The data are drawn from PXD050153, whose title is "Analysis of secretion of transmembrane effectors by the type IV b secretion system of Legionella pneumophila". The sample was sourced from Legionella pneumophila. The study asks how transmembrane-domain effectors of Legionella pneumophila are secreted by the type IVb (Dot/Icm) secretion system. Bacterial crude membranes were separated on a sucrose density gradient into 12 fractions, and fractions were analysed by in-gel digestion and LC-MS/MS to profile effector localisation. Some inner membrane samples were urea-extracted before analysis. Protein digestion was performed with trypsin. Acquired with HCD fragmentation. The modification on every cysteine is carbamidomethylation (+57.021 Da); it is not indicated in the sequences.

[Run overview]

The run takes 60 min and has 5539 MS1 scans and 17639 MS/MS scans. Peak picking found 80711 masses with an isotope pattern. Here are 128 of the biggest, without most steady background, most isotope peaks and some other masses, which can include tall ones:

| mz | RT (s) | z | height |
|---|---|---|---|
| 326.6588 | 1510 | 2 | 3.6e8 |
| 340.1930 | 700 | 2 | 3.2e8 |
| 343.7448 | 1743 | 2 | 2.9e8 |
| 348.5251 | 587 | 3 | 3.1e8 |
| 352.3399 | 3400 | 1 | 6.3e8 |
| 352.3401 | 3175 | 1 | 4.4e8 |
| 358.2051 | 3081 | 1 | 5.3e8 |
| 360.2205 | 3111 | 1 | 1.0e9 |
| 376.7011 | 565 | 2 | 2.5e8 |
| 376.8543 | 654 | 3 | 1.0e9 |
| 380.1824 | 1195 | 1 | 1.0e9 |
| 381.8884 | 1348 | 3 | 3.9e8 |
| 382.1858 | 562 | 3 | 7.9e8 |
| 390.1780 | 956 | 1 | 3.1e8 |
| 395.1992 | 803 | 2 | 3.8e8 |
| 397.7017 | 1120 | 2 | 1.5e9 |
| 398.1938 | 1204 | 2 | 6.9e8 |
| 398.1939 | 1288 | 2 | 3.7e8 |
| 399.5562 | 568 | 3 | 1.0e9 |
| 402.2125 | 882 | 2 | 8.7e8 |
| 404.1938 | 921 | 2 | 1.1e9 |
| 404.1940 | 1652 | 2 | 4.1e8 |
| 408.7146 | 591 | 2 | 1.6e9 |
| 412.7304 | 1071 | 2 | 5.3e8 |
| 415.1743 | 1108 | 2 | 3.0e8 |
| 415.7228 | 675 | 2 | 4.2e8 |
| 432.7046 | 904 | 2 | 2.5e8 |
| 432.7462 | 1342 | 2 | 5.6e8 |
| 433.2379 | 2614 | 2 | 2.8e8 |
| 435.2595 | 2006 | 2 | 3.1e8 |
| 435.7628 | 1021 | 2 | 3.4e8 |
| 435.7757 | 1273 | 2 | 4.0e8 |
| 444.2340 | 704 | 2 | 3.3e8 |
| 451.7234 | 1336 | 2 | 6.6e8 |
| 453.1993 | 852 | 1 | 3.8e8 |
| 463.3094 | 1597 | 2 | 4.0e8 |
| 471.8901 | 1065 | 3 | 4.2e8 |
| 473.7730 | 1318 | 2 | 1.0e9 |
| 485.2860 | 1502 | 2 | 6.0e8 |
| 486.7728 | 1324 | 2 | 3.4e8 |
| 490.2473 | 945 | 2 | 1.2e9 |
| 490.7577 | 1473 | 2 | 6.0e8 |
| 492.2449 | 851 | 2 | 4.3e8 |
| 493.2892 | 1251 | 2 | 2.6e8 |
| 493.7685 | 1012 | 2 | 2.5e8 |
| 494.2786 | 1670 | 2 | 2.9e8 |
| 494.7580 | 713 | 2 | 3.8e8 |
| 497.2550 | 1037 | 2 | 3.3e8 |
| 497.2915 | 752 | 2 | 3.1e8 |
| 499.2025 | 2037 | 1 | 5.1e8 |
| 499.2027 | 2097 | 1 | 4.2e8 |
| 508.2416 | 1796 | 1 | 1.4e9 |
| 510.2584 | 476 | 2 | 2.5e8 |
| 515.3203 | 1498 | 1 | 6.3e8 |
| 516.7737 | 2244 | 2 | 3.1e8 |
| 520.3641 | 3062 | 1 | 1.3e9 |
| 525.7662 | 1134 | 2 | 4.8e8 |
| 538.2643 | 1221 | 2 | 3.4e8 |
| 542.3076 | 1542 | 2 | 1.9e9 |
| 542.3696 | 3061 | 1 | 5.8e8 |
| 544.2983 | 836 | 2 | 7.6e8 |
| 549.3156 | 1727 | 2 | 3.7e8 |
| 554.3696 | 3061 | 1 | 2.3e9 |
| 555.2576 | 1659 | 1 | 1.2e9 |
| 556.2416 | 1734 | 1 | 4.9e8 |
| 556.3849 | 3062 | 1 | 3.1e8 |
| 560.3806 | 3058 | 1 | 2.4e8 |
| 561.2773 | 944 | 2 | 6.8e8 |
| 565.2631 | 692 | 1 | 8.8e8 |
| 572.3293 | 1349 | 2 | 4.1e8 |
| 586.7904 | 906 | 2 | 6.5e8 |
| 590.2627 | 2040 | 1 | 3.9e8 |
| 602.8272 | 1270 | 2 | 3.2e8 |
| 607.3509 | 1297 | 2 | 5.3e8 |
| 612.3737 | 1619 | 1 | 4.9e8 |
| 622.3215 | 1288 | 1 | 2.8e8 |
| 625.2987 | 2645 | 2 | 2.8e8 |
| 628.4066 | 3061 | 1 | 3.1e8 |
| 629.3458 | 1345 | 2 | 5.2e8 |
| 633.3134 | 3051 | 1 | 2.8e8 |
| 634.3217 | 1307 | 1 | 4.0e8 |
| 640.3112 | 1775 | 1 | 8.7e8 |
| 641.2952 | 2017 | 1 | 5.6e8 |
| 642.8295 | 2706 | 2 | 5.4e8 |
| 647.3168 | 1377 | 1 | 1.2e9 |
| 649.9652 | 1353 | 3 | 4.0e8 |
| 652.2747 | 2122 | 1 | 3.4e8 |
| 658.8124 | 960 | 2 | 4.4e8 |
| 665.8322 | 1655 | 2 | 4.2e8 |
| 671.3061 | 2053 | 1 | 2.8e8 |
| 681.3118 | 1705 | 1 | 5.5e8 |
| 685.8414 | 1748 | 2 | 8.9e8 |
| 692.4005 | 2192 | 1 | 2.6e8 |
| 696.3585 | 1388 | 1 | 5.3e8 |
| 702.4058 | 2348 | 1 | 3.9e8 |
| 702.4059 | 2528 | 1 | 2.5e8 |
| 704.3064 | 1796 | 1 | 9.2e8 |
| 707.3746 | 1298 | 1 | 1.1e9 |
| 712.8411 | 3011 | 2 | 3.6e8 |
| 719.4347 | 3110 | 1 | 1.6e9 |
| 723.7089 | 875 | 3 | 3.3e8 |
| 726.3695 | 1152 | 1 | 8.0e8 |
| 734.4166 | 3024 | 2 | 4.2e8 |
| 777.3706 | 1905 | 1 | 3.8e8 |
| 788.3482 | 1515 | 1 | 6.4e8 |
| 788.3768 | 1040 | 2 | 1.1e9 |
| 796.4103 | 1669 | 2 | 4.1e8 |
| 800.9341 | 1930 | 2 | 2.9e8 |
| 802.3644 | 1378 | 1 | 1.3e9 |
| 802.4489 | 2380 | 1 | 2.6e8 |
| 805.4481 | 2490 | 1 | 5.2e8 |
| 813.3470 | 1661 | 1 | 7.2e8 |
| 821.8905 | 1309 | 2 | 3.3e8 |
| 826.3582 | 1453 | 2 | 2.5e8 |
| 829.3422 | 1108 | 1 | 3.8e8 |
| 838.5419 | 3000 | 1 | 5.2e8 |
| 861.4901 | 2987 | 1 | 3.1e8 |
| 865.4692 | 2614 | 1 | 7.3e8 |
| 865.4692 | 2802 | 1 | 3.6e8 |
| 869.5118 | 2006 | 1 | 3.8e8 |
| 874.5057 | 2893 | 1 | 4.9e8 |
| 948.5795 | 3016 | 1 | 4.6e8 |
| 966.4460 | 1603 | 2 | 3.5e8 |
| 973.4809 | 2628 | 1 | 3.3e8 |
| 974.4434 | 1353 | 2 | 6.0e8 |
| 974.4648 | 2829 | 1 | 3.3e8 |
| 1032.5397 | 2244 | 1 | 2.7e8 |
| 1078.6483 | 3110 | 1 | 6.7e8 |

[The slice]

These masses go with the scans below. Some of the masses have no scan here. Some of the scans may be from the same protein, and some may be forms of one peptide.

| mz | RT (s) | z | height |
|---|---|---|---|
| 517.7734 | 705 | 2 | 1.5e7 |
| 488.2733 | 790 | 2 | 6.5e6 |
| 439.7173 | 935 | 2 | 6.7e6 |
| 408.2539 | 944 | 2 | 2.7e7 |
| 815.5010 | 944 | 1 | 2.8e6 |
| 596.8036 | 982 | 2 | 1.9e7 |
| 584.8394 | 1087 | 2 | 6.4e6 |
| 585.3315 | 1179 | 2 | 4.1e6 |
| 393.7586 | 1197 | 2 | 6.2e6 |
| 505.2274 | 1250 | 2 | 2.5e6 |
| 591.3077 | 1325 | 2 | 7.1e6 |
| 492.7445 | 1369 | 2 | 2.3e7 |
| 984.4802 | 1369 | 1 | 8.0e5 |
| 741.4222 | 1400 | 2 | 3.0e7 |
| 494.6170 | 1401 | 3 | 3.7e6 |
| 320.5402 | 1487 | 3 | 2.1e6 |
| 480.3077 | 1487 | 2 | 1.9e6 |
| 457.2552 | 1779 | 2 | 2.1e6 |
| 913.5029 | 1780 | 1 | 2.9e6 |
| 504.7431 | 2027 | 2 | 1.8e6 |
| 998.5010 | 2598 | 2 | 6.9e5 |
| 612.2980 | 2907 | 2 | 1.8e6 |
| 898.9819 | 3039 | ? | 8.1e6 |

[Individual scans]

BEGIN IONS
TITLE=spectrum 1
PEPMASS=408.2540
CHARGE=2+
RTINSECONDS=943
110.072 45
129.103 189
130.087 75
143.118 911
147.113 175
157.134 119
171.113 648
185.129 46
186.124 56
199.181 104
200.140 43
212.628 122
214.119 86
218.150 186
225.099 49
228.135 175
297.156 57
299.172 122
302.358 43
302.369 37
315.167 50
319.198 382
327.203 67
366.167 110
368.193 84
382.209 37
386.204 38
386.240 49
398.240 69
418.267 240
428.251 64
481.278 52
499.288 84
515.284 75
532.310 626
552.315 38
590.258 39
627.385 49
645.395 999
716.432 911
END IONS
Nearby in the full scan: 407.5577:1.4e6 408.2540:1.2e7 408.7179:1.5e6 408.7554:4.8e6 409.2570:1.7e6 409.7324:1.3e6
Interpreted peaks:
147.11	y1
218.15	y2
319.20	y3
418.27	y4
532.31	y5
645.40	y6
716.43	y7
171.11	b2
398.24	b4
129.10	y1-H2O
130.09	y1-NH3
200.14	y2-H2O
515.28	y5-NH3
627.39	y6-H2O
143.12	a2
157.13	internal-AI-CO
185.13	internal-AI
186.12	internal-NV-CO
214.12	internal-NV
228.14	internal-IN
297.16	internal-NVT-H2O
299.17	internal-AIN
315.17	internal-NVT
327.20	internal-INV
386.20	internal-NVTA
428.25	internal-INVT
Proposed peptide: VAINVTAK
Probability: 99%

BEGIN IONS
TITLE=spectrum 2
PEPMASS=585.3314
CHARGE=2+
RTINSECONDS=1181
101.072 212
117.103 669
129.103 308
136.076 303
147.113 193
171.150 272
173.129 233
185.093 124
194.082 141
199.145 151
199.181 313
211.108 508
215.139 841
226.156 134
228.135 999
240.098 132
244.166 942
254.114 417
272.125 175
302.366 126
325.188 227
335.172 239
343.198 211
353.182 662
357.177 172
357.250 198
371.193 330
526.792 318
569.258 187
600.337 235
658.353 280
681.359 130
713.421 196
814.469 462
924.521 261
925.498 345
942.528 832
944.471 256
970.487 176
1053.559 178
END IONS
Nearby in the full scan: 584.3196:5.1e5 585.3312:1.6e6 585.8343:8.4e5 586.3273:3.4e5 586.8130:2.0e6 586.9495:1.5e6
Interpreted peaks:
147.11	y1
244.17	y2
357.25	y3
600.34	y5
713.42	y6
814.47	y7
942.53	y8
228.14	b2
129.10	y1-H2O
226.16	y2-H2O
924.52	y8-H2O
925.50	y8-NH3
1053.56	y9-NH3
526.79	y9-H2O^2+
211.11	b2-NH3
215.14	internal-TL
325.19	internal-QTL-H2O
343.20	internal-QTL
357.18	internal-LNQ[Deamidated]
101.07	imm. Q
Proposed peptide: VQQTLNQ[Deamidated]LPK
Probability: 60%
Close rivals: VQQTLN[Deamidated]QLPK - 35%
These differ only in where the modification sits.

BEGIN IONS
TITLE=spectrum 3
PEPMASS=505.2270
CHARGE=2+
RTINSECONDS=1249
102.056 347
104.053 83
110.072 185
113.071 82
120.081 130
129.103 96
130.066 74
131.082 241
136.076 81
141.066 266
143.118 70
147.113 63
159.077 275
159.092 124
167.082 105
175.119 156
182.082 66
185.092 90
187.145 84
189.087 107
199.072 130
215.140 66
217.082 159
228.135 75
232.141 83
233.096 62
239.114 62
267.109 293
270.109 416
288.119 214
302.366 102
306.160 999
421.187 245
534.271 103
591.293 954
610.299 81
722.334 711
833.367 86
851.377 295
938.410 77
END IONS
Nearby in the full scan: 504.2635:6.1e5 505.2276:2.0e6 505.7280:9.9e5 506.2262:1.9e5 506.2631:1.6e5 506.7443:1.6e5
Interpreted peaks:
175.12	y1
306.16	y2
421.19	y3
534.27	y4
591.29	y5
722.33	y6
851.38	y7
938.41	y8
159.08	b2
288.12	b3
833.37	y7-H2O
141.07	b2-H2O
270.11	b3-H2O
131.08	a2
189.09	internal-SE-CO
199.07	internal-SE-H2O
217.08	internal-SE
102.06	imm. E
104.05	imm. M
Proposed peptide: ASEMGLDMR
Probability: 99%

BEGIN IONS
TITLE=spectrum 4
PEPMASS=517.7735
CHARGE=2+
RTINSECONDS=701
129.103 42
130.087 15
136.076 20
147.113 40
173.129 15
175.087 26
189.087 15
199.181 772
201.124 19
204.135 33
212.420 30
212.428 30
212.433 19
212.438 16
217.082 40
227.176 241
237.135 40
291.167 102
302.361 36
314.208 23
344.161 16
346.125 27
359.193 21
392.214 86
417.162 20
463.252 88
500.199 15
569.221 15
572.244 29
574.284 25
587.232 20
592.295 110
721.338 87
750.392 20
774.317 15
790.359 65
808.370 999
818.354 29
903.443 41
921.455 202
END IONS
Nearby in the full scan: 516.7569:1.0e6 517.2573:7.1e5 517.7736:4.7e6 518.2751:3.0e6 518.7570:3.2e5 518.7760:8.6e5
Interpreted peaks:
147.11	y1
204.14	y2
291.17	y3
392.21	y4
463.25	y5
592.30	y6
721.34	y7
808.37	y8
921.46	y9
227.18	b2
314.21	b3
129.10	y1-H2O
130.09	y1-NH3
574.28	y6-H2O
790.36	y8-H2O
903.44	y9-H2O
199.18	a2
173.13	internal-LS-CO
189.09	internal-TS
201.12	internal-LS
217.08	internal-SE
346.13	internal-SEE
417.16	internal-SEEA
Proposed peptide: ILSEEATSGK
Probability: 99%

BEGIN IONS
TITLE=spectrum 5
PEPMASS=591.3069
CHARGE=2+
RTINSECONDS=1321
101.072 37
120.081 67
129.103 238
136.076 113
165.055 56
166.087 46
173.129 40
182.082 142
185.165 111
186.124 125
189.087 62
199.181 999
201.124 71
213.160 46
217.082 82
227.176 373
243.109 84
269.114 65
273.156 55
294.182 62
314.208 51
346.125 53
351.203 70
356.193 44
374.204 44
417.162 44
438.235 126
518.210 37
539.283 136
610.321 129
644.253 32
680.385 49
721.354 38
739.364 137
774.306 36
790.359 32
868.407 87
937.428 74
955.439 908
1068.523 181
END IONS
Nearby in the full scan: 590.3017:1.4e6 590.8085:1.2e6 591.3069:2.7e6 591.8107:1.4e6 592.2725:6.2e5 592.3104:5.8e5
Compared with scan 4, the neutral mass is about 147.07 Da heavier. The peaks in common include that scan's b2 and b3. Moved by the same mass: that scan's y1 to 294.18 (y2 here), y2 to 351.20 (y3 here), y3 to 438.24 (y4 here), y4 to 539.28 (y5 here), y5 to 610.32 (y6 here).
Interpreted peaks:
166.09	y1
294.18	y2
351.20	y3
438.24	y4
539.28	y5
610.32	y6
739.36	y7
868.41	y8
955.44	y9
1068.52	y10
227.18	b2
314.21	b3
721.35	y7-H2O
937.43	y9-H2O
199.18	a2
173.13	internal-LS-CO
186.12	internal-GK
189.09	internal-TS
201.12	internal-LS
217.08	internal-SE
273.16	internal-SGK
346.13	internal-SEE
374.20	internal-TSGK
417.16	internal-SEEA
120.08	imm. F
Proposed peptide: ILSEEATSGKF
Probability: 99%

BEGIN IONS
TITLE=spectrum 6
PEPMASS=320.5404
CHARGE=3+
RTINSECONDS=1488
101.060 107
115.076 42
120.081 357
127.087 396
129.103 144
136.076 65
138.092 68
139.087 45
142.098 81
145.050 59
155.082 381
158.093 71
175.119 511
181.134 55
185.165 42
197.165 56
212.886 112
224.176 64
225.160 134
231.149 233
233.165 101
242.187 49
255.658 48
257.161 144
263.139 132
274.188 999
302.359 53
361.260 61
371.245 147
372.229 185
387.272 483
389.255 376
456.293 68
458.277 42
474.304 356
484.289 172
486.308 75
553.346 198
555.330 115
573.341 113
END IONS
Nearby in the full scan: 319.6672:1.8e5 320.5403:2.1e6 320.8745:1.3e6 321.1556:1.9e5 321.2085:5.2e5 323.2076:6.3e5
Interpreted peaks:
175.12	y1
274.19	y2
387.27	y3
474.30	y4
242.19	b2
389.26	b3
486.31	b4
573.34	b5
158.09	y1-NH3
257.16	y2-NH3
456.29	y4-H2O
553.35	y5-H2O
224.18	b2-H2O
225.16	b2-NH3
371.25	b3-H2O
372.23	b3-NH3
555.33	b5-H2O
361.26	a3
120.08	imm. F
Proposed peptide: KLFPSIVR
Probability: 99%

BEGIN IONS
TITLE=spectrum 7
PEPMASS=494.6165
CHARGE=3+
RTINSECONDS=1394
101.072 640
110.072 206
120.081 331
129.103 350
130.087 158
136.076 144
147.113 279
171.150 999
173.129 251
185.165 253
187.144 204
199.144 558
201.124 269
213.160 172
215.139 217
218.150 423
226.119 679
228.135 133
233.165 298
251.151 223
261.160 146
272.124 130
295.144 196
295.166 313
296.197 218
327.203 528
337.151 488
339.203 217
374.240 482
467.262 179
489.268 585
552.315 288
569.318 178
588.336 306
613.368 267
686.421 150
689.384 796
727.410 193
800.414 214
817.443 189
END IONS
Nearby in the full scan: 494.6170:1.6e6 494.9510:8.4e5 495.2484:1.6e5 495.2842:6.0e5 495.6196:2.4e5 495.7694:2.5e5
Interpreted peaks:
147.11	y1
218.15	y2
374.24	y4
489.27	y5
588.34	y6
689.38	y7
817.44	y8
199.14	b2
327.20	b3
552.32	b5
129.10	y1-H2O
130.09	y1-NH3
201.12	y2-NH3
800.41	y8-NH3
569.32	y11-H2O^2+
171.15	a2
226.12	internal-QP
228.14	internal-VQ
272.12	internal-VDG
339.20	internal-PQL
467.26	internal-QPQL
101.07	imm. Q
Proposed peptide: VVQPQLQTVDGVAK
Probability: 99%

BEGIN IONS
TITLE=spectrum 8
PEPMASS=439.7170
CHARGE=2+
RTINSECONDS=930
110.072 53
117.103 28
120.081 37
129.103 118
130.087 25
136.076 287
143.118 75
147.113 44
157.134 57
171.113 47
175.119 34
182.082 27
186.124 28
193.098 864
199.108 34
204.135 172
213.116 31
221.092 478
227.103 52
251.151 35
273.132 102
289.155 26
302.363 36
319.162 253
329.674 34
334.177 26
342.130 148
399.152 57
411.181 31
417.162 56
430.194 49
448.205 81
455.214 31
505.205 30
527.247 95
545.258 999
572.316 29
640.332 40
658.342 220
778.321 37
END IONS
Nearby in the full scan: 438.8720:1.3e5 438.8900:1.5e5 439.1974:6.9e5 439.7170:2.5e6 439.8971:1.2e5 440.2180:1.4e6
Interpreted peaks:
147.11	y1
204.14	y2
319.16	y3
448.21	y4
545.26	y5
273.13	y5^2+
658.34	y6
329.67	y6^2+
221.09	b2
334.18	b3
129.10	y1-H2O
130.09	y1-NH3
186.12	y2-H2O
430.19	y4-H2O
527.25	y5-H2O
640.33	y6-H2O
193.10	a2
199.11	internal-PE-CO
227.10	internal-PE
342.13	internal-PED
399.15	internal-PEDG
455.21	internal-LPED
136.08	imm. Y
Proposed peptide: GYLPEDGK
Probability: 99%

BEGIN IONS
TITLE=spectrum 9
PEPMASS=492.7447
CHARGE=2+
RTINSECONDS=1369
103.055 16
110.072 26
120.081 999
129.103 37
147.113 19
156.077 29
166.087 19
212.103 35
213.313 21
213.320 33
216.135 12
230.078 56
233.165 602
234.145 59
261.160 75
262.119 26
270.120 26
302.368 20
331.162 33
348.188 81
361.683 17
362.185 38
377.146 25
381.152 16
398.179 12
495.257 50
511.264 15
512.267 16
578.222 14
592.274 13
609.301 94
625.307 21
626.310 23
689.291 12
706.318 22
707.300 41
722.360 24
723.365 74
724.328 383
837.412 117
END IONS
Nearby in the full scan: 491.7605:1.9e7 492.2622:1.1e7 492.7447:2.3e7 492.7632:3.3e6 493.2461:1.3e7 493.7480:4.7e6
Interpreted peaks:
147.11	y1
234.15	y2
348.19	y3
495.26	y4
609.30	y5
724.33	y6
837.41	y7
261.16	b2
129.10	y1-H2O
216.14	y2-H2O
331.16	y3-NH3
592.27	y5-NH3
706.32	y6-H2O
707.30	y6-NH3
233.17	a2
230.08	internal-DN
262.12	internal-NF
377.15	internal-DNF
120.08	imm. F
Proposed peptide: FLDNFNSK
Probability: 99%

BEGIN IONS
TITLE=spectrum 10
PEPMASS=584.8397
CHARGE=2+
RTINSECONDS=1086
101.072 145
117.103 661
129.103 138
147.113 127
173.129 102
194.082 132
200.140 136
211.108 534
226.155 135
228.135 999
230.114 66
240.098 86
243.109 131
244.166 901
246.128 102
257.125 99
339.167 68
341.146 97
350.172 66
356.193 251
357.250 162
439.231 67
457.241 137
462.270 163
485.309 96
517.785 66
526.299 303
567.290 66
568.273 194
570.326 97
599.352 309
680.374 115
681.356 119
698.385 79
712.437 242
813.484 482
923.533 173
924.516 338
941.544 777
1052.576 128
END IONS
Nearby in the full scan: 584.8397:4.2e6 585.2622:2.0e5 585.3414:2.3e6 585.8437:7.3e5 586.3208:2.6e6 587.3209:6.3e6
Interpreted peaks:
147.11	y1
244.17	y2
357.25	y3
485.31	y4
599.35	y5
712.44	y6
813.48	y7
941.54	y8
228.14	b2
356.19	b3
457.24	b4
570.33	b5
129.10	y1-H2O
226.16	y2-H2O
923.53	y8-H2O
924.52	y8-NH3
462.27	y8-H2O^2+
1052.58	y9-NH3
526.30	y9-H2O^2+
211.11	b2-NH3
339.17	b3-NH3
439.23	b4-H2O
200.14	a2
230.11	internal-QT
243.11	internal-NQ
257.13	internal-QQ
101.07	imm. Q
Proposed peptide: VQQTLNQLPK
Probability: 99%

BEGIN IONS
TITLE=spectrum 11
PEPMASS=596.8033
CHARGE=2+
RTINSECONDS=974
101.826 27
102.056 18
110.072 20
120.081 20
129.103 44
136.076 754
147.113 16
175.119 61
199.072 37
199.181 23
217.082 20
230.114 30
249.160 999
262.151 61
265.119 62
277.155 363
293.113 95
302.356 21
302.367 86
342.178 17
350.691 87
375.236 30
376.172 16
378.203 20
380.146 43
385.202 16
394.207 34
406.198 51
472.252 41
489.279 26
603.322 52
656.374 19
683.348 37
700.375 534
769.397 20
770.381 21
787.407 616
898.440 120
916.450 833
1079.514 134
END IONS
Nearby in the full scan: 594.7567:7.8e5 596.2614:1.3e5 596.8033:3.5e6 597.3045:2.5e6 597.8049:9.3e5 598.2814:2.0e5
Interpreted peaks:
175.12	y1
262.15	y2
375.24	y3
489.28	y4
603.32	y5
700.38	y6
350.69	y6^2+
787.41	y7
394.21	y7^2+
916.45	y8
1079.51	y9
277.16	b2
406.20	b3
472.25	y4-NH3
683.35	y6-NH3
342.18	y6-NH3^2+
769.40	y7-H2O
770.38	y7-NH3
385.20	y7-H2O^2+
898.44	y8-H2O
249.16	a2
378.20	a3
199.07	internal-ES-H2O
217.08	internal-ES
265.12	internal-YE-CO
293.11	internal-YE
380.15	internal-YES
102.06	imm. E
136.08	imm. Y
Proposed peptide: LYESPNNLSR
Probability: 99%

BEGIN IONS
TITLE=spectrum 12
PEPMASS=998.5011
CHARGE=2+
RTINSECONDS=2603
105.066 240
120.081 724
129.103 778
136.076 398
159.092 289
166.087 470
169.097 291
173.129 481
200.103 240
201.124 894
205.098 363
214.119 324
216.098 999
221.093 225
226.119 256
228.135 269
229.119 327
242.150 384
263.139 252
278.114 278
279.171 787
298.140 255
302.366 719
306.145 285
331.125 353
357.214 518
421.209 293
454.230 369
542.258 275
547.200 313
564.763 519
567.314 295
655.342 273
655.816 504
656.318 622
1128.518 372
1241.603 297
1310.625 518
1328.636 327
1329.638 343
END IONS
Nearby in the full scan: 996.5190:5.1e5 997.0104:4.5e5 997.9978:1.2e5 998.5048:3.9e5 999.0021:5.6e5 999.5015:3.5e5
Interpreted peaks: -
Proposed peptide: unassigned

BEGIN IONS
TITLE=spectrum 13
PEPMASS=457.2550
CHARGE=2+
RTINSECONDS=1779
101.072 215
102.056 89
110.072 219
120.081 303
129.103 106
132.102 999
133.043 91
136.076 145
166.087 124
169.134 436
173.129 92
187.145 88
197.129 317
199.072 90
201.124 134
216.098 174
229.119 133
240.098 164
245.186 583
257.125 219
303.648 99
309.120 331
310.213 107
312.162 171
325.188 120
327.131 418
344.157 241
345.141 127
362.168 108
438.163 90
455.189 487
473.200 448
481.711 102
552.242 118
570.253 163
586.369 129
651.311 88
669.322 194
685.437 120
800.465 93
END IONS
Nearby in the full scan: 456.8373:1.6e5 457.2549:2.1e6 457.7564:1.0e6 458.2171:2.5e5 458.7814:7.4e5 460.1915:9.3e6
Interpreted peaks:
132.10	y1
245.19	y2
345.14	b3
473.20	b4
570.25	b5
669.32	b6
199.07	b2-H2O
327.13	b3-H2O
455.19	b4-H2O
552.24	b5-H2O
651.31	b6-H2O
102.06	a1
169.13	internal-PV-CO
197.13	internal-PV
216.10	internal-SQ
257.13	internal-QQ
310.21	internal-PVI
325.19	internal-QPV
344.16	internal-SQQ
101.07	imm. Q
Proposed peptide: ESQQPVIL
Probability: 99%

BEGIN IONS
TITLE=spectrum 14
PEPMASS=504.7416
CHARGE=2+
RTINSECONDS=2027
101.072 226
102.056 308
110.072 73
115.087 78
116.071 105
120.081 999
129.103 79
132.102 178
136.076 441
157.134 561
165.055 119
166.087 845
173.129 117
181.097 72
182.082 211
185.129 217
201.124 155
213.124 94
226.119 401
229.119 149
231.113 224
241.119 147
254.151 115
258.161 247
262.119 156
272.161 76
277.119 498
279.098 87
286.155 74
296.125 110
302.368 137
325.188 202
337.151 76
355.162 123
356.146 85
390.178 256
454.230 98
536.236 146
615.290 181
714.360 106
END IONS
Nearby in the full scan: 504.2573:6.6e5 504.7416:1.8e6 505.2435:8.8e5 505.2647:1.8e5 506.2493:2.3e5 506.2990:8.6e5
Interpreted peaks:
166.09	y1
262.12	b2
390.18	b3
615.29	b5
714.36	b6
277.12	y2-H2O
325.19	internal-PQV
454.23	internal-PQVE
101.07	imm. Q
102.06	imm. E
120.08	imm. F
Proposed peptide: FNQPQVEF
Probability: 90%

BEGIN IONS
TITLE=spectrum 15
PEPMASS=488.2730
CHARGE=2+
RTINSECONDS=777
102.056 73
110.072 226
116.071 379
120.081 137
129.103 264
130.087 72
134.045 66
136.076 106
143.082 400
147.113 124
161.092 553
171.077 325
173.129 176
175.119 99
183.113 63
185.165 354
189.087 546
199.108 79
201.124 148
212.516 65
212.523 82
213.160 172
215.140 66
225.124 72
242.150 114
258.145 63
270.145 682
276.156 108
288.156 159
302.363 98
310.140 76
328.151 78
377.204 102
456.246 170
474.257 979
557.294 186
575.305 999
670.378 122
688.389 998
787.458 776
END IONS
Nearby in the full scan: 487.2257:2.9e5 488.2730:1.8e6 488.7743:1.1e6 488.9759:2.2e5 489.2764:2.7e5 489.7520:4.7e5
Interpreted peaks:
147.11	y1
276.16	y2
377.20	y3
474.26	y4
575.31	y5
688.39	y6
787.46	y7
189.09	b2
288.16	b3
129.10	y1-H2O
130.09	y1-NH3
258.15	y2-H2O
456.25	y4-H2O
557.29	y5-H2O
670.38	y6-H2O
171.08	b2-H2O
270.15	b3-H2O
161.09	a2
173.13	internal-TV-CO
183.11	internal-TV-H2O
185.17	internal-VI-CO
199.11	internal-TP
201.12	internal-TV
213.16	internal-VI
215.14	internal-IT
310.14	internal-PTE-H2O
328.15	internal-PTE
102.06	imm. E
Proposed peptide: STVITPTEK
Probability: 99%

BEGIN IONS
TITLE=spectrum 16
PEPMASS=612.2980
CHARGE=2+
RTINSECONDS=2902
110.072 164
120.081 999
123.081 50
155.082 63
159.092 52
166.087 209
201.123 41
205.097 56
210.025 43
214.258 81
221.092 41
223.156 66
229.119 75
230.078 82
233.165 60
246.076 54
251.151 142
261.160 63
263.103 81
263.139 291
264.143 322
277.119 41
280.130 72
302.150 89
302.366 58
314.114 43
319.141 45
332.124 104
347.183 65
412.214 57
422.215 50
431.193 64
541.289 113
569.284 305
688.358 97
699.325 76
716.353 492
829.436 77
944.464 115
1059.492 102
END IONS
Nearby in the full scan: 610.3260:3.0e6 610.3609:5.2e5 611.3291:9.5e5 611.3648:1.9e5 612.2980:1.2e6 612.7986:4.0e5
Interpreted peaks:
166.09	y1
280.13	y2
251.15	b2
422.22	b4
569.28	b5
716.35	b6
829.44	b7
944.46	b8
263.10	y2-NH3
347.18	b3-H2O
699.33	b6-NH3
223.16	a2
541.29	a5
688.36	a6
201.12	internal-LD-CO
205.10	internal-GF
229.12	internal-LD
230.08	internal-DN
233.17	internal-FL-CO
261.16	internal-FL
319.14	internal-NGF
110.07	imm. H
120.08	imm. F
Proposed peptide: HLNGFFLDNF
Probability: 99%

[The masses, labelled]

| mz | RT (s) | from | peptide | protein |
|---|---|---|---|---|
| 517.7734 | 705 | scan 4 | ILSEEATSGK | Multidrug resistance protein (Q5ZXL1) |
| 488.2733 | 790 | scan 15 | STVITPTEK | Multidrug resistance protein (Q5ZXL1) |
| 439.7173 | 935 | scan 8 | GYLPEDGK | Patatin-like phospholipase family protein (A0AAN5PIS8) |
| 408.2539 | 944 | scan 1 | VAINVTAK | Multidrug resistance protein (Q5ZXL1) |
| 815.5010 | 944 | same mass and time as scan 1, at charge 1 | VAINVTAK | Multidrug resistance protein (Q5ZXL1) |
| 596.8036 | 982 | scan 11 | LYESPNNLSR | Patatin-like phospholipase family protein (A0AAN5PIS8) |
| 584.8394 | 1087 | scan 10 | VQQTLNQLPK | Multidrug resistance protein (Q5ZXL1) |
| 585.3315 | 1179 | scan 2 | VQQTLNQ[Deamidated]LPK (site uncertain) | Multidrug resistance protein (Q5ZXL1) |
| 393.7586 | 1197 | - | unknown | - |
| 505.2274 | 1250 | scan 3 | ASEMGLDMR | Multidrug resistance protein (Q5ZXL1) |
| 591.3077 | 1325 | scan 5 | ILSEEATSGKF | Multidrug resistance protein (Q5ZXL1) |
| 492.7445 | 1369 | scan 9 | FLDNFNSK | omp28 |
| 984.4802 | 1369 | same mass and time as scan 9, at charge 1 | FLDNFNSK | omp28 |
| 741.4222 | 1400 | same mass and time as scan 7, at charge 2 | VVQPQLQTVDGVAK | Multidrug resistance protein (Q5ZXL1) |
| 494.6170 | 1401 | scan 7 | VVQPQLQTVDGVAK | Multidrug resistance protein (Q5ZXL1) |
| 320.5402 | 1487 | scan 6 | KLFPSIVR | Multidrug resistance protein (Q5ZXL1) |
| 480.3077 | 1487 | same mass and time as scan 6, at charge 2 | KLFPSIVR | Multidrug resistance protein (Q5ZXL1) |
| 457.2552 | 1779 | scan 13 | ESQQPVIL | Multidrug resistance protein (Q5ZXL1) |
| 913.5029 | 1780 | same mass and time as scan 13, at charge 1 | ESQQPVIL | Multidrug resistance protein (Q5ZXL1) |
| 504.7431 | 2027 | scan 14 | FNQPQVEF | Multidrug resistance protein (Q5ZXL1) |
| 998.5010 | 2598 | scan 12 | unknown | - |
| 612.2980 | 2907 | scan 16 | HLNGFFLDNF | omp28 |
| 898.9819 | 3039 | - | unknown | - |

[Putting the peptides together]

- Scans 1, 2, 3, 4, 5, 6, 7, 10, 13, 14 and 15: 10 peptides of Multidrug resistance protein (lpg0720, Q5ZXL1). These scans cover residues 112-129, 160-173, 224-231, 301-308, 488-498, 692-699, 706-714 and 772-780 of its 1015 residues.
- Scans 8 and 11: 2 peptides of Patatin-like phospholipase family protein (JBJ86_13590, A0AAN5PIS8). These scans cover residues 374-381 and 384-393 of its 403 residues.
- Scans 9 and 16: 2 peptides of Major outer membrane protein (omp28, Q48827). These scans cover residues 162-174 of its 297 residues.